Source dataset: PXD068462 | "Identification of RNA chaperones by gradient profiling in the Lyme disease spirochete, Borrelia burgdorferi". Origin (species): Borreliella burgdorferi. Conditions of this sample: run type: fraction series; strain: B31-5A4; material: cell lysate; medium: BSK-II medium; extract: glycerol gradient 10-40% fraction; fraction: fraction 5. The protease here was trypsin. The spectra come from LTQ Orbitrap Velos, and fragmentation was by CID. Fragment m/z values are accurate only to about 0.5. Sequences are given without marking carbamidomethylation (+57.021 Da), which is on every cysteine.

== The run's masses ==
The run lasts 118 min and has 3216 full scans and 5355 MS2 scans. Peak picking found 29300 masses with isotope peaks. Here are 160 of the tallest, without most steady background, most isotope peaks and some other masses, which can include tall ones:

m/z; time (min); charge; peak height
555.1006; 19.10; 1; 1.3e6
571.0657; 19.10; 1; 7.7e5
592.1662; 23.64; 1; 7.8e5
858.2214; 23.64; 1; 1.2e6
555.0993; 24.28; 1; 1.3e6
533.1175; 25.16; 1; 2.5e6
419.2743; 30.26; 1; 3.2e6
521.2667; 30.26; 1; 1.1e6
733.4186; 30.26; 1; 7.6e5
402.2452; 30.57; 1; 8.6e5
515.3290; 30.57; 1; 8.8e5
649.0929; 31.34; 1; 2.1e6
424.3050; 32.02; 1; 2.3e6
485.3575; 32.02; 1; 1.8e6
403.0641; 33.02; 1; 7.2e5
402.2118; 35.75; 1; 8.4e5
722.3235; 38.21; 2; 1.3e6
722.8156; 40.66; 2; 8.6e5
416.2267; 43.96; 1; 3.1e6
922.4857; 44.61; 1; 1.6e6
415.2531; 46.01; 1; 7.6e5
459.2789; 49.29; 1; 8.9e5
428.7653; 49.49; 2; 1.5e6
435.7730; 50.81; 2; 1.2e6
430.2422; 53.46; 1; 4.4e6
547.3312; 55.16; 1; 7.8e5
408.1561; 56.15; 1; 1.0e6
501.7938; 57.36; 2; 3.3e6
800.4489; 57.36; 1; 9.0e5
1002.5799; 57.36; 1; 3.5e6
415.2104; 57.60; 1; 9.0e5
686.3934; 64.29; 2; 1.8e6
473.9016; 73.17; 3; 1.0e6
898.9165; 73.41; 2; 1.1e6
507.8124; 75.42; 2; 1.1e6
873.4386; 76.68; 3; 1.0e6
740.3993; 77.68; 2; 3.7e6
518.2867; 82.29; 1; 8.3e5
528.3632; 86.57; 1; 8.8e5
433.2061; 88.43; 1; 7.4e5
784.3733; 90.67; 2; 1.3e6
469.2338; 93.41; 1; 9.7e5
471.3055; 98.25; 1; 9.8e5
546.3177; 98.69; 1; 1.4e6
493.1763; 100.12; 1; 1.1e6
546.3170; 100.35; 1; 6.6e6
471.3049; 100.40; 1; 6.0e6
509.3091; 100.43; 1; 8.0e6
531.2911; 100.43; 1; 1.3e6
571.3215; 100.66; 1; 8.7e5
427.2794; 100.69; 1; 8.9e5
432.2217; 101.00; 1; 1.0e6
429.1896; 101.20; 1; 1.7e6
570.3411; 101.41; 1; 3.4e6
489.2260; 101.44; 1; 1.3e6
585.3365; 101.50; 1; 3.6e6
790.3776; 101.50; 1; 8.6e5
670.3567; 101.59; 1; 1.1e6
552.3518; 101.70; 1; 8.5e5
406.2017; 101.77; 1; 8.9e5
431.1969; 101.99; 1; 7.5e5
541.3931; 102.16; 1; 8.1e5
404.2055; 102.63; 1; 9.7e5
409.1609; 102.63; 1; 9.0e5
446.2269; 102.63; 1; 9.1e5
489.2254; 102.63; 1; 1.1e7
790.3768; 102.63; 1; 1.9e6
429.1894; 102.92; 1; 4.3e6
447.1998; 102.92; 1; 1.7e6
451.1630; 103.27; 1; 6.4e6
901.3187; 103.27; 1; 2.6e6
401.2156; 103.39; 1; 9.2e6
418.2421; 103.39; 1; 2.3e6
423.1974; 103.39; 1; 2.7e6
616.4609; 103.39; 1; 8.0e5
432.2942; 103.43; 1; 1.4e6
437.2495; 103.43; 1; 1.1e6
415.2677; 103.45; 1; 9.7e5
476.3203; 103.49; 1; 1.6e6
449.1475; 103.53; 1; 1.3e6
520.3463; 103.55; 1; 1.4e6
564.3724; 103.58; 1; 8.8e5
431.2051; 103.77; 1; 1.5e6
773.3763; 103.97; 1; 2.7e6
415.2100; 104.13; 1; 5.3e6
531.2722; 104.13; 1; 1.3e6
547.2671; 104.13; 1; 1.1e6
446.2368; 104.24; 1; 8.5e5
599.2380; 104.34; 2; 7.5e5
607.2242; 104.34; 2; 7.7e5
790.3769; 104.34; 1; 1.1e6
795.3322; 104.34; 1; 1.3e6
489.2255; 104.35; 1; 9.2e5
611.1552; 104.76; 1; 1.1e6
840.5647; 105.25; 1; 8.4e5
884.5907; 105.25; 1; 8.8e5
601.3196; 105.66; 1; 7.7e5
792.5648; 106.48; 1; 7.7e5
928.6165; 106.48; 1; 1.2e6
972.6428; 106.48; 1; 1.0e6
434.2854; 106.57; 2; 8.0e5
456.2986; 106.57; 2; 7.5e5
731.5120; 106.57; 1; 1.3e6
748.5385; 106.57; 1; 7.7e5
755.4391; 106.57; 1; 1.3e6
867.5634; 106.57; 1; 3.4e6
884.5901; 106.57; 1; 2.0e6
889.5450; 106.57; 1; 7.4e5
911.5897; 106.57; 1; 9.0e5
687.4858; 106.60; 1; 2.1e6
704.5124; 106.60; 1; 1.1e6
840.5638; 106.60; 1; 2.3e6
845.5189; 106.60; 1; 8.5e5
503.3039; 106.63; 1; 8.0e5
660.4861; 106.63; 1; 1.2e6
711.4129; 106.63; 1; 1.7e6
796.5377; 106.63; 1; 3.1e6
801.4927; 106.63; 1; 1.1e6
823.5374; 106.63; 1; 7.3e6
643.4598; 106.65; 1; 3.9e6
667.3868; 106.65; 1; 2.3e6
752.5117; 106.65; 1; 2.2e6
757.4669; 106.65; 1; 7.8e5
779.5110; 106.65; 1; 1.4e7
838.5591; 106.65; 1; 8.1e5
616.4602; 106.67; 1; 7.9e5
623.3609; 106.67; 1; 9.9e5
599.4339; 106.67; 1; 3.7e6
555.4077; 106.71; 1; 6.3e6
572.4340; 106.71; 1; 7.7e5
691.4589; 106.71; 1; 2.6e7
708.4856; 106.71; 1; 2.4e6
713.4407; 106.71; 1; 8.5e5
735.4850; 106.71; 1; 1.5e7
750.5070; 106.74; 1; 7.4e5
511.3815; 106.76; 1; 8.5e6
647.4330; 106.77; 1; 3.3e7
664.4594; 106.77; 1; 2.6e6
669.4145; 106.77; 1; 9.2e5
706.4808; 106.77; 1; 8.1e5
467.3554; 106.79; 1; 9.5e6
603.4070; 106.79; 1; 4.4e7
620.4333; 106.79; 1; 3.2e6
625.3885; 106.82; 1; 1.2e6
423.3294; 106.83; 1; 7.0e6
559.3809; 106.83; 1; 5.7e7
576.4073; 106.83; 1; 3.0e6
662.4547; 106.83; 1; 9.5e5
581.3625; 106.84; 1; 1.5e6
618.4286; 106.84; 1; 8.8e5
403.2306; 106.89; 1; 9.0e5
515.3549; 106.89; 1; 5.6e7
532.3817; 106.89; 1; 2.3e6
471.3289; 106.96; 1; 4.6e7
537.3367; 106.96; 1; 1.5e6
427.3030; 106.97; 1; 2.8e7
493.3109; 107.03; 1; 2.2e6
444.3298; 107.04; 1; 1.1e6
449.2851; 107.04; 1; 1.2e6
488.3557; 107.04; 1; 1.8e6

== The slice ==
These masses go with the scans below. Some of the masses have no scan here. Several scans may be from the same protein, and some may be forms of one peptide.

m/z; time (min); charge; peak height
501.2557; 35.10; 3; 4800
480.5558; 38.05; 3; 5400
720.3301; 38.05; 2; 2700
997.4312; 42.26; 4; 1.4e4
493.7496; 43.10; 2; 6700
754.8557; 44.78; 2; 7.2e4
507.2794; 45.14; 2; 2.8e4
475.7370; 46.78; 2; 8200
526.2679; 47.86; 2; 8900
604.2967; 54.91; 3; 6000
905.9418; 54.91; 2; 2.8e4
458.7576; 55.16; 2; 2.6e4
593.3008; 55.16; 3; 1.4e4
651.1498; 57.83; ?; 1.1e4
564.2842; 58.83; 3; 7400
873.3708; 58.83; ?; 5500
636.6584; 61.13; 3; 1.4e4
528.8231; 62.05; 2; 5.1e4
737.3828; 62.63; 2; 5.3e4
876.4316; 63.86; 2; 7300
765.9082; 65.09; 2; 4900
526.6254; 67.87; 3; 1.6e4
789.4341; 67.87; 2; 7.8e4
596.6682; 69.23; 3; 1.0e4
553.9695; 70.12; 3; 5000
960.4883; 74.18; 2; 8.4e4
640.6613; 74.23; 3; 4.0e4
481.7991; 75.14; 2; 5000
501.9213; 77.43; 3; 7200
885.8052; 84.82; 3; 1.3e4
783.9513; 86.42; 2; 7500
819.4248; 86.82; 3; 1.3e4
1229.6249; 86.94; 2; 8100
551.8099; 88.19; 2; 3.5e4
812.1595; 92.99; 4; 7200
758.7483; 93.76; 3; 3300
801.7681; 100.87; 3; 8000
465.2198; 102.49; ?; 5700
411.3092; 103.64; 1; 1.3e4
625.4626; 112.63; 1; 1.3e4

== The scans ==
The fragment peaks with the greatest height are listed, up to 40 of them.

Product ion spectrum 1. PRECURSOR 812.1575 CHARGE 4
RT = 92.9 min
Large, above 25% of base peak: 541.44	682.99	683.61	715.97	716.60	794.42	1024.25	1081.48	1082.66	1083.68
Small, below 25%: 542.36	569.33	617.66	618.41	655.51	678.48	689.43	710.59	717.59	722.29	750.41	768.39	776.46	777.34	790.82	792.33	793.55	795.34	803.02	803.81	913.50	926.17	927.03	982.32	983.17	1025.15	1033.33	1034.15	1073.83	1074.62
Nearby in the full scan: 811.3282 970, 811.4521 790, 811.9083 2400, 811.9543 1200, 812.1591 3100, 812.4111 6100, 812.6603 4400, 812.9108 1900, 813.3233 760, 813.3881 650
Likeliest peptide: MKETAEAYLGEKVTEAVITVPAYFNDAQR as its M+1 isotope
Estimated confidence: high, 90%
Alternatives: -
From: Chaperone protein DnaK (dnaK, P0C922)
Assignments:
- 541.44: y9^2
- 750.41: y6
- 776.46: b14^2
- 913.50: y7
- 926.17: b17^2
- 1024.25: b28^3 or b19-H2O^2
- 1033.33: b19^2
- 1073.83: b20-H2O^2
- 1081.48: y9
- 1082.66: b20^2

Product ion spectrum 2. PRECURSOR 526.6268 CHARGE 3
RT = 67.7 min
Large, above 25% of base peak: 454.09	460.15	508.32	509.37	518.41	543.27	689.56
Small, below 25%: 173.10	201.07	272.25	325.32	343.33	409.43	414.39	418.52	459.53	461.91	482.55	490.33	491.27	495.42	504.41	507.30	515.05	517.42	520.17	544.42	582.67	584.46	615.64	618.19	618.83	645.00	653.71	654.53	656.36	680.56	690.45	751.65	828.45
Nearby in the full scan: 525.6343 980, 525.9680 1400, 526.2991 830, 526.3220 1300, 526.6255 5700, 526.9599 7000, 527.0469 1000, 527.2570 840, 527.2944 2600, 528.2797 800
Likeliest peptide: SLPLNPQATIEAAPR
Estimated confidence: very high, 99%
Alternatives: -
From: Glycerol-3-phosphate dehydrogenase (glpA, A5JJM3)
Assignments:
- 173.10: a2
- 201.07: b2
- 272.25: y2
- 325.32: y3-H2O
- 343.33: y3
- 414.39: y4
- 461.91: b9^2
- 507.30: b5-H2O
- 508.32: b5-NH3
- 509.37: b10-H2O^2
- 518.41: b10^2
- 543.27: y5
- 544.42: y5 13C
- 582.67: b11^2
- 584.46: y11^2
- 618.19: b12^2
- 645.00: b13-H2O^2
- 653.71: b13^2
- 656.36: y6
- 680.56: y13-H2O^2
- 689.56: y13^2
- 828.45: y8

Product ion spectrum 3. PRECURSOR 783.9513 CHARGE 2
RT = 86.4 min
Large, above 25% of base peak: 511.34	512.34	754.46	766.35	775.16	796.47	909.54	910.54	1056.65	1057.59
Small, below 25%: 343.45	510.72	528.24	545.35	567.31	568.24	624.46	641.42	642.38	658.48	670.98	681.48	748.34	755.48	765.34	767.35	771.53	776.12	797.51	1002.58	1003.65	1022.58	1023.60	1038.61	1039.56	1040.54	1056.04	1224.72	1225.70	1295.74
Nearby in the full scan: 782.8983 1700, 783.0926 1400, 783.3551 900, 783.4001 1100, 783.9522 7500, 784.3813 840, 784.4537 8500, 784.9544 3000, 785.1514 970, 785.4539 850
Likeliest peptide: ILGNFILDGIPAAPR
Estimated confidence: very high, 99%
Alternatives: -
From: Chaperone protein DnaK (dnaK, P0C922)
Assignments:
- 511.34: y5
- 512.34: y5 13C
- 528.24: b5-NH3
- 545.35: b5
- 624.46: y6
- 641.42: b6-NH3
- 658.48: b6
- 670.98: y13^2
- 681.48: y7
- 754.46: b7-NH3
- 755.48: b7-NH3 13C
- 771.53: b7
- 775.16: precursor-H2O^2
- 796.47: y8
- 797.51: y8 13C
- 909.54: y9
- 910.54: y9 13C
- 1022.58: y10
- 1023.60: y10 13C
- 1038.61: b10-H2O
- 1039.56: b10-NH3
- 1040.54: b10-NH3 13C
- 1056.65: b10
- 1057.59: b10 13C
- 1224.72: b12
- 1225.70: b12 13C
- 1295.74: b13

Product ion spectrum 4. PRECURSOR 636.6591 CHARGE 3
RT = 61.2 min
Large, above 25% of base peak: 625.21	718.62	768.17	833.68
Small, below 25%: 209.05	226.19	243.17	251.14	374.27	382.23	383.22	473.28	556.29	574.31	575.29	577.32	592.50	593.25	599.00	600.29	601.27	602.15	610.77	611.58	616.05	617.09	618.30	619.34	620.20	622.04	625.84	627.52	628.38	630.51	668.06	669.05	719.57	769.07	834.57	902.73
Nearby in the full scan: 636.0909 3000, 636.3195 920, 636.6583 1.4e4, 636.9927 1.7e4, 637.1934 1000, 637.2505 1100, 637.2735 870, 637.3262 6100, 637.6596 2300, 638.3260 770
Likeliest peptide: NQMVTNPENTIYSIKR
Estimated confidence: high, 90%
Alternatives: -
From: Chaperone protein DnaK (dnaK, P0C922)
Assignments:
- 226.19: b2-NH3
- 243.17: b2
- 374.27: b3
- 473.28: b4
- 574.31: b5
- 610.77: y10^2
- 668.06: y11^2
- 718.62: y12^2
- 768.17: y13^2
- 833.68: y14^2

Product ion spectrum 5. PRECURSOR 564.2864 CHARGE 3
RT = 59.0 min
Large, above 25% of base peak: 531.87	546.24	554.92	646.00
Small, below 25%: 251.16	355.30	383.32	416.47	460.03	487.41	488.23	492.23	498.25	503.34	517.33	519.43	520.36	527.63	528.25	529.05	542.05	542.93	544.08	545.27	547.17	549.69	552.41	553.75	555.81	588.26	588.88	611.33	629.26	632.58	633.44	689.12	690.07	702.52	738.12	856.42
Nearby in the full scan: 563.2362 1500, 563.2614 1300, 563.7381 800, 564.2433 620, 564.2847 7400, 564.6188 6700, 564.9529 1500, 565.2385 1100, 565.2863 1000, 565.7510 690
Likeliest peptide: ESAIDLSNDKMALQR
Estimated confidence: very high, 98%
Alternatives: -
From: Chaperone protein DnaK (dnaK, P0C922)
Assignments:
- 383.32: b4-H2O
- 487.41: y4
- 498.25: b5-H2O
- 528.25: b10-H2O^2
- 531.87: y9^2
- 588.26: y10^2
- 611.33: b6-H2O
- 646.00: y11^2
- 702.52: y12^2
- 738.12: y13^2

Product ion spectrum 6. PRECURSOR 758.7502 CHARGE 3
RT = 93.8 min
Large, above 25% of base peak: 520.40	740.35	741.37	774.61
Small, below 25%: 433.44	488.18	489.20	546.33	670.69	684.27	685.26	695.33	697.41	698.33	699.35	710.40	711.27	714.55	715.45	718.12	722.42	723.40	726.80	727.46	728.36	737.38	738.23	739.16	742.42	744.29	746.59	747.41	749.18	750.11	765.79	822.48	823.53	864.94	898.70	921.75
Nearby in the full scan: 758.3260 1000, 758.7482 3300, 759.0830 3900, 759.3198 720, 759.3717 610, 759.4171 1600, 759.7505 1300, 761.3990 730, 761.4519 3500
Likeliest peptide: TGLNDIIPVSNNTIYILTQGK
Estimated confidence: low, 60%
Alternatives: none of these (low, 40%)
From: Uncharacterized protein BB_0028 (BB_0028, O51059), if the peptide is right
Assignments:
- 433.44: y4
- 546.33: y5
- 670.69: b13^2
- 710.40: b7-NH3
- 718.12: b14-H2O^2
- 727.46: b7
- 728.36: b7 13C
- 774.61: y14^2
- 822.48: y7
- 823.53: y7 13C
- 864.94: b16^2
- 921.75: b17^2

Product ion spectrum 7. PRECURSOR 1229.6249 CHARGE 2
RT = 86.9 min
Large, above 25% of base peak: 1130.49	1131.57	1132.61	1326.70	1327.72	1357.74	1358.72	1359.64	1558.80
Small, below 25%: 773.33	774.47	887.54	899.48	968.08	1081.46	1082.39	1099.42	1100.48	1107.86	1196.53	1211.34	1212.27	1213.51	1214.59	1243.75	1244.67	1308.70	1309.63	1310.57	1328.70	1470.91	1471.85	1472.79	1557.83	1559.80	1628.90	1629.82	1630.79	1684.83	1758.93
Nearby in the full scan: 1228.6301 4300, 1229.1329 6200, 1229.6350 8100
Likeliest peptide: IELSGAQEASINLPFITADAN(deam)GPK as its M+1 isotope
Estimated confidence: moderate, 75%
Alternatives: IELSGAQEASIN(deam)LPFITADANGPK as its M+1 isotope (very low, 10%); none of these (very low, 15%)
From: Chaperone protein DnaK (dnaK, P0C922)
Assignments for the leading candidate:
- 887.54: y9
- 899.48: b9
- 1081.46: b11-H2O
- 1131.57: y11
- 1132.61: y11 13C
- 1196.53: b12-NH3
- 1244.67: y12
- 1308.70: b13-H2O
- 1309.63: b13-NH3
- 1310.57: b13-NH3 13C
- 1326.70: b13
- 1358.72: y13
- 1359.64: y13 13C
- 1471.85: y14
- 1472.79: y14 13C
- 1558.80: y15
- 1559.80: y15 13C
- 1629.82: y16
- 1630.79: y16 13C
- 1758.93: y17

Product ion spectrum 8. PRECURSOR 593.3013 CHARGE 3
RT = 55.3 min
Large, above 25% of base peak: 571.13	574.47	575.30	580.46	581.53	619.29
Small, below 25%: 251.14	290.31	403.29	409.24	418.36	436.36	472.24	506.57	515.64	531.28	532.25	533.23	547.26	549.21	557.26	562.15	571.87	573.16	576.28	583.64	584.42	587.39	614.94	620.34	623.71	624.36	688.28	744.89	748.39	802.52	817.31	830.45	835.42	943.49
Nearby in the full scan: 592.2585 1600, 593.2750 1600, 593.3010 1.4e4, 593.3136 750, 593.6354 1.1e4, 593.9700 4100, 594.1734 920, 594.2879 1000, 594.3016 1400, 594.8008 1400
Likeliest peptide: IRIESSSGLSESEIDR
Estimated confidence: very high, 99%
Alternatives: -
From: Chaperone protein DnaK (dnaK, P0C922)
Assignments:
- 290.31: y2
- 403.29: y3
- 418.36: y7^2
- 472.24: b9^2
- 532.25: y4
- 547.26: y10^2
- 580.46: b11^2
- 581.53: y11-H2O^2
- 587.39: precursor-H2O^3
- 614.94: b12-H2O^2
- 619.29: y5
- 620.34: y5 13C
- 623.71: b12^2
- 688.28: b13^2
- 744.89: b14^2
- 748.39: y6
- 802.52: b15^2
- 817.31: y7-H2O
- 830.45: b8
- 835.42: y7
- 943.49: b9

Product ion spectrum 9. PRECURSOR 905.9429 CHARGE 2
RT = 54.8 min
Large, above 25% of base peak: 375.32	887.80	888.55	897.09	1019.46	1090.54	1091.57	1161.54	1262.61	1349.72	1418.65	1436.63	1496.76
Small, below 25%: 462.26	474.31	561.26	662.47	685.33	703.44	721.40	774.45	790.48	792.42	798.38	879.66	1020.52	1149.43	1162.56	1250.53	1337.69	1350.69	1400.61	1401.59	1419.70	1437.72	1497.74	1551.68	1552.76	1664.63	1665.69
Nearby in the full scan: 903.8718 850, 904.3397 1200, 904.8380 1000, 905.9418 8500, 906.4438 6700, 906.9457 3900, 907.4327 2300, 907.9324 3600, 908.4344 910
Likeliest peptide: SQVFSTAADNQTSVDIK
Estimated confidence: very high, 99%
Alternatives: -
From: Chaperone protein DnaK (dnaK, P0C922)
Assignments:
- 375.32: y3
- 462.26: b4
- 474.31: y4
- 561.26: y5
- 662.47: y6
- 703.44: b7-H2O
- 721.40: b7
- 774.45: b8-H2O
- 790.48: y7
- 792.42: b8
- 798.38: y15^2
- 897.09: precursor-H2O^2
- 1019.46: y9
- 1020.52: y9 13C
- 1090.54: y10
- 1091.57: y10 13C
- 1149.43: b11
- 1161.54: y11
- 1162.56: y11 13C
- 1250.53: b12
- 1262.61: y12
- 1337.69: b13
- 1349.72: y13
- 1350.69: y13 13C
- 1418.65: b14-H2O
- 1419.70: b14-H2O 13C
- 1436.63: b14
- 1437.72: b14 13C
- 1496.76: y14
- 1497.74: y14 13C
- 1551.68: b15
- 1552.76: b15 13C
- 1664.63: b16
- 1665.69: b16 13C

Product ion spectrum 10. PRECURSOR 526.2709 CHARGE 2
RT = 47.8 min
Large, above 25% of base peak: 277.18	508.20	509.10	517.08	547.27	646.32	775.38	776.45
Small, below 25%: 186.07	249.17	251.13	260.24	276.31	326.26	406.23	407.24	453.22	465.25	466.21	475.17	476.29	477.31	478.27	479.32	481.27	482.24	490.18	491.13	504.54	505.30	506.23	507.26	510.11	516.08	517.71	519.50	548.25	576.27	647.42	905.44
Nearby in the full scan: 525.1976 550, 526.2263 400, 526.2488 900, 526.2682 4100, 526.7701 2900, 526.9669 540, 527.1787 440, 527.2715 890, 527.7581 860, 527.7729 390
Likeliest peptide: FEEVASEIK
Estimated confidence: very high, 99%
Alternatives: -
From: Chaperone protein DnaK (dnaK, P0C922)
Assignments:
- 249.17: a2
- 260.24: y2
- 277.18: b2
- 406.23: b3
- 407.24: b3 13C
- 476.29: y4
- 505.30: b4
- 517.08: precursor-H2O^2
- 547.27: y5
- 576.27: b5
- 646.32: y6
- 647.42: y6 13C
- 775.38: y7
- 776.45: y7 13C
- 905.44: b8

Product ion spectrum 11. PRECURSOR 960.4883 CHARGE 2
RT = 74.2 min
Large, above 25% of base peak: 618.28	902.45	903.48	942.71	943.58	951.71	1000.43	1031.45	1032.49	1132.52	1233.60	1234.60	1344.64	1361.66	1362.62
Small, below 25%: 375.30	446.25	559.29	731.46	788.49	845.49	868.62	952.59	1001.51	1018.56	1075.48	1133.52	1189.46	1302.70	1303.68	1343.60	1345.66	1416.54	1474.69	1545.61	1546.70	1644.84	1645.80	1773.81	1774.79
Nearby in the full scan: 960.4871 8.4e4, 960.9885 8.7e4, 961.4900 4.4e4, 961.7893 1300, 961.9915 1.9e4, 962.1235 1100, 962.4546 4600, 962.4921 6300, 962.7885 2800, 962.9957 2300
Likeliest peptide: AINFIQTTEGNLNEVEK
Estimated confidence: very high, 99%
Alternatives: -
From: Flagellar filament 41 kDa core protein (fla, P11089)
Assignments:
- 375.30: y3
- 446.25: b4
- 559.29: b5
- 618.28: y5
- 731.46: y6
- 788.49: b7
- 845.49: y7
- 868.62: y15^2
- 902.45: y8
- 903.48: y8 13C
- 951.71: precursor-H2O^2
- 1000.43: b9-H2O
- 1018.56: b9
- 1031.45: y9
- 1032.49: y9 13C
- 1075.48: b10
- 1132.52: y10
- 1133.52: y10 13C
- 1189.46: b11
- 1233.60: y11
- 1234.60: y11 13C
- 1302.70: b12
- 1303.68: b12 13C
- 1343.60: y12-H2O
- 1344.64: y12-NH3
- 1345.66: y12-NH3 13C
- 1361.66: y12
- 1362.62: y12 13C
- 1474.69: y13
- 1545.61: b14
- 1546.70: b14 13C
- 1644.84: b15
- 1645.80: b15 13C
- 1773.81: b16
- 1774.79: b16 13C

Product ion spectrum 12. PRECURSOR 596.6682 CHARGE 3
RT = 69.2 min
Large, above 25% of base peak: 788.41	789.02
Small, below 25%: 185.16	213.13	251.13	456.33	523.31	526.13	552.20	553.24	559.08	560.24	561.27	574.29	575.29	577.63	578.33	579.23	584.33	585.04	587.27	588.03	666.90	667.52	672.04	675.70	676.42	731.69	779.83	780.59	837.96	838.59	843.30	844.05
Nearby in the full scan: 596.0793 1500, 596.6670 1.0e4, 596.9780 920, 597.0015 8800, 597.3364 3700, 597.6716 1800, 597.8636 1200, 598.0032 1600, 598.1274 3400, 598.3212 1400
Likeliest peptide: IVNEPTAAALAYGIEKK
Estimated confidence: high, 90%
Alternatives: -
From: Chaperone protein DnaK (dnaK, P0C922)
Assignments:
- 185.16: a2
- 213.13: b2
- 666.90: y13^2
- 731.69: y14^2
- 788.41: y15^2
- 837.96: y16^2

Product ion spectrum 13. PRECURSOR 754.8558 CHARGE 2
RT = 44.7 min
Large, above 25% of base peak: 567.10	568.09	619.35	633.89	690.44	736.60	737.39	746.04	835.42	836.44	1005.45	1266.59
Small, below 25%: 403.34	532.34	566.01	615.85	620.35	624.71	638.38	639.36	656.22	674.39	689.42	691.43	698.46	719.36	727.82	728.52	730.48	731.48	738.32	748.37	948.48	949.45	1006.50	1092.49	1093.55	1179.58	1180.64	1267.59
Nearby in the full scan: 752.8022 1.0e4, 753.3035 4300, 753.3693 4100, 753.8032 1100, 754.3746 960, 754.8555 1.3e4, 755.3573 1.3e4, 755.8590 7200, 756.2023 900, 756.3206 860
Compared with scan 8, this peptide measures about 269.19 Da lighter. Recurring here: that scan's y3, y4, y5, y6 and y7. Shifted by that mass: scan 8's b9 to 674.39 (b7 here).
Likeliest peptide: IESSSGLSESEIDR
Estimated confidence: very high, 99%
Alternatives: -
From: Chaperone protein DnaK (dnaK, P0C922)
Assignments:
- 403.34: y3
- 532.34: y4
- 619.35: y5
- 620.35: y5 13C
- 624.71: y12-H2O^2
- 633.89: y12^2
- 674.39: b7
- 689.42: y13-H2O^2
- 698.46: y13^2
- 746.04: precursor-H2O^2
- 748.37: y6
- 835.42: y7
- 836.44: y7 13C
- 948.48: y8
- 1005.45: y9
- 1006.50: y9 13C
- 1092.49: y10
- 1093.55: y10 13C
- 1179.58: y11
- 1180.64: y11 13C
- 1266.59: y12
- 1267.59: y12 13C

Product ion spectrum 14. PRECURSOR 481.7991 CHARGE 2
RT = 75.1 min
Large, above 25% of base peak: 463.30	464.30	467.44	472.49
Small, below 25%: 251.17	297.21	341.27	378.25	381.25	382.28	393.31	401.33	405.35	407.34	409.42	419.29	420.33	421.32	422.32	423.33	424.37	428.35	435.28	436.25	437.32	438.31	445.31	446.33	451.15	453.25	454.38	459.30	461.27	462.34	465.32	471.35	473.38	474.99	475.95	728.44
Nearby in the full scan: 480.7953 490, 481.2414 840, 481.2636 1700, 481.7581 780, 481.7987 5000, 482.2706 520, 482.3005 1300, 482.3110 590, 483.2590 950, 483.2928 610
Likeliest peptide: YAELIILK
Estimated confidence: very low, 35%
Alternatives: none of these (moderate, 65%)
From: Aminopeptidase II (BB_0069, O51096), if the peptide is right
Assignments:
- 459.30: b4-H2O
- 472.49: precursor-H2O^2
- 728.44: y6

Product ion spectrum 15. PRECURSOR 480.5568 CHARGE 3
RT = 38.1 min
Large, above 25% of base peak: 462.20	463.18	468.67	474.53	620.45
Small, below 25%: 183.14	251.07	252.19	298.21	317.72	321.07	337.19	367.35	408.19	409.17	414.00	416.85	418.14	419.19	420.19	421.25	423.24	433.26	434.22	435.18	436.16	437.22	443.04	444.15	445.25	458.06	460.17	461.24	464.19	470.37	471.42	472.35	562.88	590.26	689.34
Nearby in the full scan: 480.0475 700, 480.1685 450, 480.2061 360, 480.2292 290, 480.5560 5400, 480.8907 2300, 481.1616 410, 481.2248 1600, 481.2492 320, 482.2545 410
Likeliest peptide: EADYEVVDEDKK
Estimated confidence: high, 85%
Alternatives: none of these (very low, 15%)
From: Chaperone protein DnaK (dnaK, P0C922)
Assignments:
- 183.14: b2-H2O
- 367.35: y6^2
- 416.85: y7^2
- 461.24: b8^2 or b4-H2O
- 472.35: y8-H2O^2
- 474.53: precursor-H2O^3
- 562.88: y9^2
- 590.26: b5-H2O
- 620.45: y10^2

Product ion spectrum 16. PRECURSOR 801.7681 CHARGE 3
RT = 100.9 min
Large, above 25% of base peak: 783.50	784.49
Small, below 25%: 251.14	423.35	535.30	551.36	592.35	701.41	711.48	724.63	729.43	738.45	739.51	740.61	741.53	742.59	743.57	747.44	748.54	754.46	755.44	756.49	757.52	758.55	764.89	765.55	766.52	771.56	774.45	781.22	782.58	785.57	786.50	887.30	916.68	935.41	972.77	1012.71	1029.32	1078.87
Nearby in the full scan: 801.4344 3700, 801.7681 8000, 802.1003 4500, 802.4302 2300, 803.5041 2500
Likeliest peptide: DMVLLDVTPLSLGIETLGGVMTK as its M+1 isotope
Estimated confidence: high, 90%
Alternatives: -
From: Chaperone protein DnaK (dnaK, P0C922)
Assignments:
- 535.30: y5
- 592.35: y6
- 786.50: b7
- 935.41: y9
- 972.77: y19^2
- 1012.71: b20^2
- 1029.32: y20^2
- 1078.87: y21^2

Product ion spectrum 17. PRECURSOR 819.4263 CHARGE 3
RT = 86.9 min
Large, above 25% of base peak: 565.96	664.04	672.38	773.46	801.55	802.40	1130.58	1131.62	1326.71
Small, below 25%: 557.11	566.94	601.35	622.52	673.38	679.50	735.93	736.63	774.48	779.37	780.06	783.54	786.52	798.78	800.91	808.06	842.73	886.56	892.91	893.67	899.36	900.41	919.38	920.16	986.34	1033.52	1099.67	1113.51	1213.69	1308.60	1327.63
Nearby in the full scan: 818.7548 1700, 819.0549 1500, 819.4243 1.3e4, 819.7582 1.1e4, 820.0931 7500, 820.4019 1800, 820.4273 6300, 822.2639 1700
Likeliest peptide: IELSGAQEASINLPFITADANGPK
Estimated confidence: high, 90%
Alternatives: -
From: Chaperone protein DnaK (dnaK, P0C922)
Assignments:
- 565.96: y11^2
- 601.35: y6
- 622.52: y12^2
- 664.04: b13^2
- 672.38: y7
- 673.38: y7 13C
- 679.50: y13^2
- 735.93: y14^2
- 773.46: y8
- 774.48: y8 13C
- 779.37: y15^2
- 842.73: b16^2
- 886.56: y9
- 892.91: b17^2
- 899.36: b9
- 900.41: b9 13C
- 986.34: b19^2
- 1033.52: y10
- 1099.67: b11
- 1130.58: y11
- 1131.62: y11 13C
- 1213.69: b12
- 1326.71: b13
- 1327.63: b13 13C

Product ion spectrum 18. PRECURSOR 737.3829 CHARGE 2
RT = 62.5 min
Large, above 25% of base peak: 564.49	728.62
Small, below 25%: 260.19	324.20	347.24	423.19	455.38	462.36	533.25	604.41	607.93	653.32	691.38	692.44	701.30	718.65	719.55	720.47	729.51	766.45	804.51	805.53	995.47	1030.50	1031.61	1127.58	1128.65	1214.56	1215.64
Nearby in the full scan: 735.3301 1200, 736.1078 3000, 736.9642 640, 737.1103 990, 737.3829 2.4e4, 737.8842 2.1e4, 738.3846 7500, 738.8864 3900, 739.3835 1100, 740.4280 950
Likeliest peptide: QMSPPEISAATLTK
Estimated confidence: very high, 99%
Alternatives: -
From: Chaperone protein DnaK (dnaK, P0C922)
Assignments:
- 462.36: y4
- 533.25: y5
- 564.49: y11^2
- 604.41: y6
- 607.93: y12^2
- 653.32: b6-NH3
- 691.38: y7
- 692.44: y7 13C
- 728.62: precursor-H2O^2
- 766.45: b7-NH3
- 804.51: y8
- 805.53: y8 13C
- 995.47: b10-NH3
- 1030.50: y10
- 1031.61: y10 13C
- 1127.58: y11
- 1128.65: y11 13C
- 1214.56: y12
- 1215.64: y12 13C

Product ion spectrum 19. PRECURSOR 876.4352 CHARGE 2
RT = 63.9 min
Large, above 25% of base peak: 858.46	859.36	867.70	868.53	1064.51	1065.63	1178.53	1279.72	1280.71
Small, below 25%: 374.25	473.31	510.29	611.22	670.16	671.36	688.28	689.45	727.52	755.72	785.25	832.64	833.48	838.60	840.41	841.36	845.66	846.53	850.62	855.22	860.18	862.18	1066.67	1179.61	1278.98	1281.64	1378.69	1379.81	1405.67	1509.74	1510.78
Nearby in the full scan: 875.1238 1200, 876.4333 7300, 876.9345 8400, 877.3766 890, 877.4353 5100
Likeliest peptide: NQMVTNPENTIYSIK
Estimated confidence: very high, 99%
Alternatives: -
From: Chaperone protein DnaK (dnaK, P0C922)
Assignments:
- 374.25: b3
- 473.31: b4
- 510.29: y4
- 670.16: b6-H2O
- 688.28: b6
- 689.45: b6 13C
- 785.25: b7
- 838.60: y7
- 867.70: precursor-H2O^2
- 1064.51: y9
- 1065.63: y9 13C
- 1178.53: y10
- 1179.61: y10 13C
- 1279.72: y11
- 1280.71: y11 13C
- 1378.69: y12
- 1379.81: y12 13C
- 1405.67: b12
- 1509.74: y13
- 1510.78: y13 13C

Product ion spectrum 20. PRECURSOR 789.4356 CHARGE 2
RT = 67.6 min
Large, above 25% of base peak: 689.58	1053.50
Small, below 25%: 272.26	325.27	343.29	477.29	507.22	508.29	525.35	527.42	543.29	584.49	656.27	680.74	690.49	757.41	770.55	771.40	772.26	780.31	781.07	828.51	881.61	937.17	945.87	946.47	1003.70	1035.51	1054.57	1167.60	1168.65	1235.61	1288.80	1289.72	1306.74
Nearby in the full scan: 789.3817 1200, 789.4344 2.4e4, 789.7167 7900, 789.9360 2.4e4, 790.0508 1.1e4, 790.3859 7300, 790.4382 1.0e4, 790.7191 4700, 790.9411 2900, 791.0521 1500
Likeliest peptide: SLPLNPQATIEAAPR
Estimated confidence: very high, 99%
Alternatives: -
From: Glycerol-3-phosphate dehydrogenase (glpA, A5JJM3)
Assignments:
- 325.27: y3-H2O
- 525.35: b5
- 543.29: y5
- 689.58: y13^2
- 757.41: y7
- 780.31: precursor-H2O^2
- 1053.50: y10
- 1054.57: y10 13C
- 1167.60: y11
- 1168.65: y11 13C
- 1306.74: b13

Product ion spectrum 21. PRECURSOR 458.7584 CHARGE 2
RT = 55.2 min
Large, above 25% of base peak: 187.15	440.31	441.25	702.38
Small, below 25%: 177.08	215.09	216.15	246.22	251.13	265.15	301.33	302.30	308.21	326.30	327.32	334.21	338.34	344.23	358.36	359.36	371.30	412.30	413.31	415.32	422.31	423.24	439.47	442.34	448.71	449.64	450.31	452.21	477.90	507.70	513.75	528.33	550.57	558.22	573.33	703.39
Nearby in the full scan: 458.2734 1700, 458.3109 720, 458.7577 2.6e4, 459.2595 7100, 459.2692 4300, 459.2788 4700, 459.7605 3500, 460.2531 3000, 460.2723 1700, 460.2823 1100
Likeliest peptide: TIEDVLAR
Estimated confidence: high, 95%
Alternatives: -
From: Glycerol-3-phosphate dehydrogenase (glpA, A5JJM3)
Assignments:
- 187.15: a2
- 215.09: b2
- 246.22: y2
- 326.30: b3-H2O
- 344.23: b3
- 440.31: y4-H2O
- 449.64: precursor-H2O^2
- 558.22: b5
- 573.33: y5
- 702.38: y6
- 703.39: y6 13C

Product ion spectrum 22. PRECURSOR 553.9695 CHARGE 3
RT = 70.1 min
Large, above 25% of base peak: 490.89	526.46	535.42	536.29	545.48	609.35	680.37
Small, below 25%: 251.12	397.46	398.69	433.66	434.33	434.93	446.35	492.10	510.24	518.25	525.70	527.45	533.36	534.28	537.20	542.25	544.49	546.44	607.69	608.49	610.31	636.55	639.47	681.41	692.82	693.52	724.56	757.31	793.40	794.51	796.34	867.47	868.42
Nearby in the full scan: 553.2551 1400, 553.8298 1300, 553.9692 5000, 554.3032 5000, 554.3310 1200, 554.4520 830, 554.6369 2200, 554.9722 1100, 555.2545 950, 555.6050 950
Likeliest peptide: IVNEPTAAALAYGIEK
Estimated confidence: high, 90%
Alternatives: -
From: Chaperone protein DnaK (dnaK, P0C922)
Assignments:
- 397.46: y7^2
- 434.33: b9^2
- 446.35: y4
- 490.89: b10^2
- 526.46: b11^2
- 536.29: b5-NH3
- 537.20: b5-NH3 13C
- 545.48: y11-H2O^2
- 609.35: y5
- 610.31: y5 13C
- 636.55: b13^2
- 680.37: y6
- 681.41: y6 13C
- 692.82: b14^2
- 724.56: y14^2
- 757.31: b15^2
- 793.40: y7
- 794.51: y7 13C
- 796.34: b8
- 867.47: b9
- 868.42: b9 13C

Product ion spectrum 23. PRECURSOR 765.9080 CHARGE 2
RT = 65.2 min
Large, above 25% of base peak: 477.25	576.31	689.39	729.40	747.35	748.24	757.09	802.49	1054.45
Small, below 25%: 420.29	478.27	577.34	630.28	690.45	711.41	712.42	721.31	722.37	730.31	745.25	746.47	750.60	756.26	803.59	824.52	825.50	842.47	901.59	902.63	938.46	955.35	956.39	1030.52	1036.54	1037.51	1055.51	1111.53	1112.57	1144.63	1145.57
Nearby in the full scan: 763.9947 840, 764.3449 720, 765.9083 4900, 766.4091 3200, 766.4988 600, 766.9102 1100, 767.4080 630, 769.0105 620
Likeliest peptide: ASDINEVILVGGSTR
Estimated confidence: very high, 99%
Alternatives: -
From: Chaperone protein DnaK (dnaK, P0C922)
Assignments:
- 420.29: y4
- 477.25: y5
- 478.27: y5 13C
- 576.31: y6
- 577.34: y6 13C
- 630.28: b6
- 689.39: y7
- 690.45: y7 13C
- 711.41: b7-H2O
- 712.42: b7-NH3
- 729.40: b7
- 730.31: b7 13C
- 757.09: precursor-H2O^2
- 802.49: y8
- 803.59: y8 13C
- 824.52: b8-H2O
- 825.50: b8-NH3
- 842.47: b8
- 901.59: y9
- 902.63: y9 13C
- 938.46: b9-NH3
- 1030.52: y10
- 1036.54: b10-H2O
- 1054.45: b10
- 1055.51: b10 13C
- 1111.53: b11
- 1112.57: b11 13C
- 1144.63: y11
- 1145.57: y11 13C

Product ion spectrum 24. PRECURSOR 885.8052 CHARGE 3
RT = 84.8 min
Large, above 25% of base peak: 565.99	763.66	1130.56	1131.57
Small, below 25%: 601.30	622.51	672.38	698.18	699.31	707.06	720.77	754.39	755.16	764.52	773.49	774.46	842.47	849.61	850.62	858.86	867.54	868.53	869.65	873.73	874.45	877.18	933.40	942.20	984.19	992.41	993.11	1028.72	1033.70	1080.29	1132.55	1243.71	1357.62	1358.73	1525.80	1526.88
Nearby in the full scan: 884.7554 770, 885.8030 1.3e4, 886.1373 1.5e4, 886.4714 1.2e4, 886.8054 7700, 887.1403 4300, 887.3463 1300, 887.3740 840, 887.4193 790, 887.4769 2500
Against scan 17, this peptide measures about 199.14 Da heavier. Recurring here: that scan's y6, y7, y8, y11, y11^2 and y12^2. Shifted by that mass, divided by the ion's charge: scan 17's b13 to 1525.80 (b15 here), b13^2 to 763.66 (b15^2 here), b16^2 to 942.20 (b18^2 here), b17^2 to 992.41 (b19^2 here).
Likeliest peptide: AKIELSGAQEASINLPFITADANGPK
Estimated confidence: high, 90%
Alternatives: -
From: Chaperone protein DnaK (dnaK, P0C922)
Assignments:
- 565.99: y11^2
- 601.30: y6
- 622.51: y12^2
- 672.38: y7
- 698.18: b14-H2O^2 or b14-NH3^2
- 707.06: b14^2
- 754.39: b15-H2O^2
- 763.66: b15^2
- 773.49: y8
- 774.46: y8 13C
- 868.53: y9-H2O
- 869.65: y9-H2O 13C
- 942.20: b18^2
- 992.41: b19^2
- 1130.56: y11
- 1131.57: y11 13C
- 1243.71: y12
- 1357.62: y13
- 1358.73: y13 13C
- 1525.80: b15
- 1526.88: b15 13C

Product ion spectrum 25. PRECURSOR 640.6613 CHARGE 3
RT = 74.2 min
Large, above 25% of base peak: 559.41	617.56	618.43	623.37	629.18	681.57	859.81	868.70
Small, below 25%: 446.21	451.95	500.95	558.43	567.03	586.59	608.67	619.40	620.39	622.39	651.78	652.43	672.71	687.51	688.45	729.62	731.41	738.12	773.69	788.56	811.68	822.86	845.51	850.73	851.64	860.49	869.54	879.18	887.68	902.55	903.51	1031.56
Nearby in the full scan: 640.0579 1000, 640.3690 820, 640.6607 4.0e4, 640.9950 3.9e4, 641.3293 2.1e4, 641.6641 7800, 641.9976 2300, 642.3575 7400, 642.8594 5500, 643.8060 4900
The same neutral mass as scan 11, at another charge and at about the same time. The peaks in common include scan 11's b5, b7, y5, y6, y7, y8, y9 and y15^2.
Likeliest peptide: AINFIQTTEGNLNEVEK
Estimated confidence: very high, 99%
Alternatives: -
From: Flagellar filament 41 kDa core protein (fla, P11089)
Assignments:
- 446.21: b4
- 451.95: y8^2
- 500.95: b9-H2O^2
- 559.41: b5
- 567.03: y10^2
- 586.59: b11-H2O^2
- 617.56: y11^2
- 618.43: y5
- 619.40: y5 13C
- 651.78: b12^2
- 681.57: y12^2
- 687.51: b6
- 688.45: b6 13C
- 731.41: y6
- 738.12: y13^2
- 773.69: b14^2
- 788.56: b7
- 811.68: y14^2
- 822.86: b15^2
- 845.51: y7
- 868.70: y15^2
- 887.68: b16^2
- 902.55: y8
- 903.51: y8 13C
- 1031.56: y9

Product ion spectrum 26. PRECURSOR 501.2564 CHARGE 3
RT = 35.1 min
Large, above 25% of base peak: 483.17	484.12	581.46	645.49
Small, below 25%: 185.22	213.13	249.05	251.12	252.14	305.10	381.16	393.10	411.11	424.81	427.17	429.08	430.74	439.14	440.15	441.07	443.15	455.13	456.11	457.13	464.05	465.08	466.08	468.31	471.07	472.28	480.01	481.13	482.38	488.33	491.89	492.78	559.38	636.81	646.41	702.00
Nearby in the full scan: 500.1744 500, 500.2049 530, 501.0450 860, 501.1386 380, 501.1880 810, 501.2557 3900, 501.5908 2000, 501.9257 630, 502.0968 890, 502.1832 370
Likeliest peptide: VLQGEREMAAQNR
Estimated confidence: high, 90%
Alternatives: -
From: Chaperone protein DnaK (dnaK, P0C922)
Assignments:
- 185.22: a2
- 213.13: b2
- 381.16: b4-NH3
- 430.74: y11^3
- 488.33: y4 or y8^2
- 559.38: y5
- 581.46: y10^2
- 645.49: y11^2
- 702.00: y12^2

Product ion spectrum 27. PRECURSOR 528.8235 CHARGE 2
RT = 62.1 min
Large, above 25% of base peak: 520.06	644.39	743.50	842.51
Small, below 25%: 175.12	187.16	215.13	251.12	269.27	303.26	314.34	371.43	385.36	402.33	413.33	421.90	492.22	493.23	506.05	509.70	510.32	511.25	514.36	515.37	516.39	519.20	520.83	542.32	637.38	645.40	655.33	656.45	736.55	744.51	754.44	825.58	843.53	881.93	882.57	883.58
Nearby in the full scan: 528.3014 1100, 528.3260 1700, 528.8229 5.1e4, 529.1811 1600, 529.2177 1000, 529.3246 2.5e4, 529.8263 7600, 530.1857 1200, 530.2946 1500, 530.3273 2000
Likeliest peptide: TIVVEIVQR
Estimated confidence: very high, 99%
Alternatives: -
From: Small ribosomal subunit protein uS17 (rpsQ, O51440)
Assignments:
- 175.12: y1
- 187.16: a2
- 215.13: b2
- 303.26: y2
- 314.34: b3
- 402.33: y3
- 413.33: b4
- 421.90: y7^2
- 514.36: a5
- 515.37: y4
- 516.39: y4 13C
- 520.06: precursor-H2O^2
- 542.32: b5
- 637.38: b6-H2O
- 644.39: y5
- 645.40: y5 13C
- 655.33: b6
- 656.45: b6 13C
- 736.55: b7-H2O
- 743.50: y6
- 744.51: y6 13C
- 754.44: b7
- 825.58: y7-NH3
- 842.51: y7
- 843.53: y7 13C
- 882.57: b8
- 883.58: b8 13C

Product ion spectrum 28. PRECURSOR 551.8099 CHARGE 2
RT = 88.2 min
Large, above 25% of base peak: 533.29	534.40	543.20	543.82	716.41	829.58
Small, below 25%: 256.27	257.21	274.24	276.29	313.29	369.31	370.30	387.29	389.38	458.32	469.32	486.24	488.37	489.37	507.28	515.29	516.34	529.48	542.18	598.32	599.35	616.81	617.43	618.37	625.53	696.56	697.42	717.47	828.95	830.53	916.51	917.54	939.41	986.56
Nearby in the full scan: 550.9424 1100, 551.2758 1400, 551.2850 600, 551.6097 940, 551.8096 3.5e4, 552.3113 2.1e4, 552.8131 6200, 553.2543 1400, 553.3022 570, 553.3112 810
Likeliest peptide: WSLVEVLEK
Estimated confidence: very high, 99%
Alternatives: -
From: Small ribosomal subunit protein uS17 (rpsQ, O51440)
Assignments:
- 256.27: b2-H2O
- 274.24: b2
- 276.29: y2
- 369.31: b3-H2O
- 370.30: b3-H2O 13C
- 387.29: b3
- 389.38: y3
- 458.32: a4
- 486.24: b4
- 488.37: y4
- 489.37: y4 13C
- 543.20: precursor-H2O^2
- 617.43: y5
- 618.37: y5 13C
- 696.56: b6-H2O
- 716.41: y6
- 717.47: y6 13C
- 829.58: y7
- 830.53: y7 13C
- 916.51: y8
- 917.54: y8 13C

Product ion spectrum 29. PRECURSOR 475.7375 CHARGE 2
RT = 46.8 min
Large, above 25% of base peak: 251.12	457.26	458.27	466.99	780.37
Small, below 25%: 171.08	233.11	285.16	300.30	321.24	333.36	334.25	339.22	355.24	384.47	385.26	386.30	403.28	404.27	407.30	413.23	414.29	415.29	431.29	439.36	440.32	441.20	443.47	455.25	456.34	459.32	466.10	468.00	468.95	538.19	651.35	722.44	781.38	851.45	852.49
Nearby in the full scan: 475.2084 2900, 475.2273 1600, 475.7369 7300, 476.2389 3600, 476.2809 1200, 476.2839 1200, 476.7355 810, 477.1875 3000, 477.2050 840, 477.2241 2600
Likeliest peptide: VAEIMMEK
Estimated confidence: very high, 99%
Alternatives: -
From: Glycerol-3-phosphate dehydrogenase (glpA, A5JJM3)
Assignments:
- 171.08: b2
- 300.30: b3
- 385.26: a4
- 407.30: y3
- 413.23: b4
- 466.99: precursor-H2O^2
- 538.19: y4
- 651.35: y5
- 780.37: y6
- 781.38: y6 13C
- 851.45: y7
- 852.49: y7 13C

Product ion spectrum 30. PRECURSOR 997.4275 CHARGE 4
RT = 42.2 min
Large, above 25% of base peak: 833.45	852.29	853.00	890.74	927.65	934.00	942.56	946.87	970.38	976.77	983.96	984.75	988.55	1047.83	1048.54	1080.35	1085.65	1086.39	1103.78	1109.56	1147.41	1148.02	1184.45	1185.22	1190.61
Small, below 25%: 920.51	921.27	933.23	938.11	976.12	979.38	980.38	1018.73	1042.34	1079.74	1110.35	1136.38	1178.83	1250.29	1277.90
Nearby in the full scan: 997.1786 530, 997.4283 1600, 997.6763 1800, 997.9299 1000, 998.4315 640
Likeliest peptide: no reliable match

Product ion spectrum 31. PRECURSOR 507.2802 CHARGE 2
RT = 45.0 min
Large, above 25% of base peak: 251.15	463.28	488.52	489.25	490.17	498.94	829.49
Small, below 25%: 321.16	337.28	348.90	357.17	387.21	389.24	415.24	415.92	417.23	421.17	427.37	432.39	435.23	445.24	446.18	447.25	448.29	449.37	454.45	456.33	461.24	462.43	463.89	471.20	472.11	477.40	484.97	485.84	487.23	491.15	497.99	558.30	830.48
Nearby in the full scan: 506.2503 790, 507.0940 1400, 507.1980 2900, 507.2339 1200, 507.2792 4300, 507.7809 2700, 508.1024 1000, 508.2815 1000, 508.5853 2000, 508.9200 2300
Likeliest peptide: unknown

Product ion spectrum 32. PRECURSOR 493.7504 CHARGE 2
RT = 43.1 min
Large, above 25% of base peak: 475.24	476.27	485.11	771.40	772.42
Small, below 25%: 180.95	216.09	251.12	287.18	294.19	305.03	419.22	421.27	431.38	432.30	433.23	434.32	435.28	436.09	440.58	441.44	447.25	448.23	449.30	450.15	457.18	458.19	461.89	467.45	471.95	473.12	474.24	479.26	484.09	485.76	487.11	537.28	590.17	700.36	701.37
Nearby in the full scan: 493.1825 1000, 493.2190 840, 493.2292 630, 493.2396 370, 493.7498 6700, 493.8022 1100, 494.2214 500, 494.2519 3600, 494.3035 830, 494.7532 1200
Likeliest peptide: SQAYNYLK
Estimated confidence: high, 90%
Alternatives: -
From: Probable plasmid partition protein (Q8RKU4)
Assignments:
- 216.09: b2
- 287.18: b3
- 485.11: precursor-H2O^2
- 537.28: y4
- 700.36: y5
- 701.37: y5 13C
- 771.40: y6
- 772.42: y6 13C

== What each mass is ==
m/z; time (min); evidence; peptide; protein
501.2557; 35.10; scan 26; VLQGEREMAAQNR; dnaK
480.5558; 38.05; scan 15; EADYEVVDEDKK; dnaK
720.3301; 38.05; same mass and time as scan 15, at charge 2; EADYEVVDEDKK; dnaK
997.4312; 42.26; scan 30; no label; -
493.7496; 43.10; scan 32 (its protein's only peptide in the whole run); SQAYNYLK; Probable plasmid partition protein (Q8RKU4) (rests on one peptide)
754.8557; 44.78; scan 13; IESSSGLSESEIDR; dnaK
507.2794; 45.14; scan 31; no label; -
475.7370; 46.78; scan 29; VAEIMMEK; glpA
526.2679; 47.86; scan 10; FEEVASEIK; dnaK
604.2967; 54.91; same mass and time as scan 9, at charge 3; SQVFSTAADNQTSVDIK; dnaK
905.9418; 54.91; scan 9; SQVFSTAADNQTSVDIK; dnaK
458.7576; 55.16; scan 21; TIEDVLAR; glpA
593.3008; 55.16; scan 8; IRIESSSGLSESEIDR; dnaK
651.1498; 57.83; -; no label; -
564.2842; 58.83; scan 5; ESAIDLSNDKMALQR; dnaK
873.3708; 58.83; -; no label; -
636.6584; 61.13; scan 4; NQMVTNPENTIYSIKR; dnaK
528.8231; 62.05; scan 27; TIVVEIVQR; rpsQ
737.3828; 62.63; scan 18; QMSPPEISAATLTK; dnaK
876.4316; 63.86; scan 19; NQMVTNPENTIYSIK; dnaK
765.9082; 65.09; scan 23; ASDINEVILVGGSTR; dnaK
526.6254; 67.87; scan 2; SLPLNPQATIEAAPR; glpA
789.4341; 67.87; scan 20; SLPLNPQATIEAAPR; glpA
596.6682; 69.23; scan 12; IVNEPTAAALAYGIEKK; dnaK
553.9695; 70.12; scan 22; IVNEPTAAALAYGIEK; dnaK
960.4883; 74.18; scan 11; AINFIQTTEGNLNEVEK; fla
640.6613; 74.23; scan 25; AINFIQTTEGNLNEVEK; fla
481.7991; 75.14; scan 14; YAELIILK (only a guess); Aminopeptidase II (O51096), if the peptide is right
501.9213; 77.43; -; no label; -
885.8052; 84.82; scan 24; AKIELSGAQEASINLPFITADANGPK; dnaK
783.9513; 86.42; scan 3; ILGNFILDGIPAAPR; dnaK
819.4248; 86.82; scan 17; IELSGAQEASINLPFITADANGPK; dnaK
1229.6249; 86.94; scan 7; IELSGAQEASINLPFITADAN(deam)GPK as its M+1 isotope (uncertain); dnaK
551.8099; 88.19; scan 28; WSLVEVLEK; rpsQ
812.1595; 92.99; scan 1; MKETAEAYLGEKVTEAVITVPAYFNDAQR as its M+1 isotope; dnaK
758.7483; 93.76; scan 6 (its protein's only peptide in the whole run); TGLNDIIPVSNNTIYILTQGK (uncertain); BB_0028, if the peptide is right (rests on one peptide)
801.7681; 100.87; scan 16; DMVLLDVTPLSLGIETLGGVMTK as its M+1 isotope; dnaK
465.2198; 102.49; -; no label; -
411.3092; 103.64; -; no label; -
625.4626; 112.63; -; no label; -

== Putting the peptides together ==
- Scans 1, 3, 4, 5, 7, 8, 9, 10, 12, 13, 15, 16, 17, 18, 19, 22, 23, 24 and 26: 18 peptides of Chaperone protein DnaK (dnaK, P0C922). These scans cover residues 56-71, 77-85, 109-151, 168-184, 242-256, 264-289, 326-340, 383-405, 418-462, 494-509 and 624-635 of its 635 residues.
- Scans 2, 20, 21 and 29: 3 peptides of Glycerol-3-phosphate dehydrogenase (glpA, A5JJM3). These scans cover residues 470-477 and 481-503 of its 527 residues.
- Scans 27 and 28: 2 peptides of Small ribosomal subunit protein uS17 (rpsQ, O51440). These scans cover residues 21-29 and 74-82 of its 84 residues.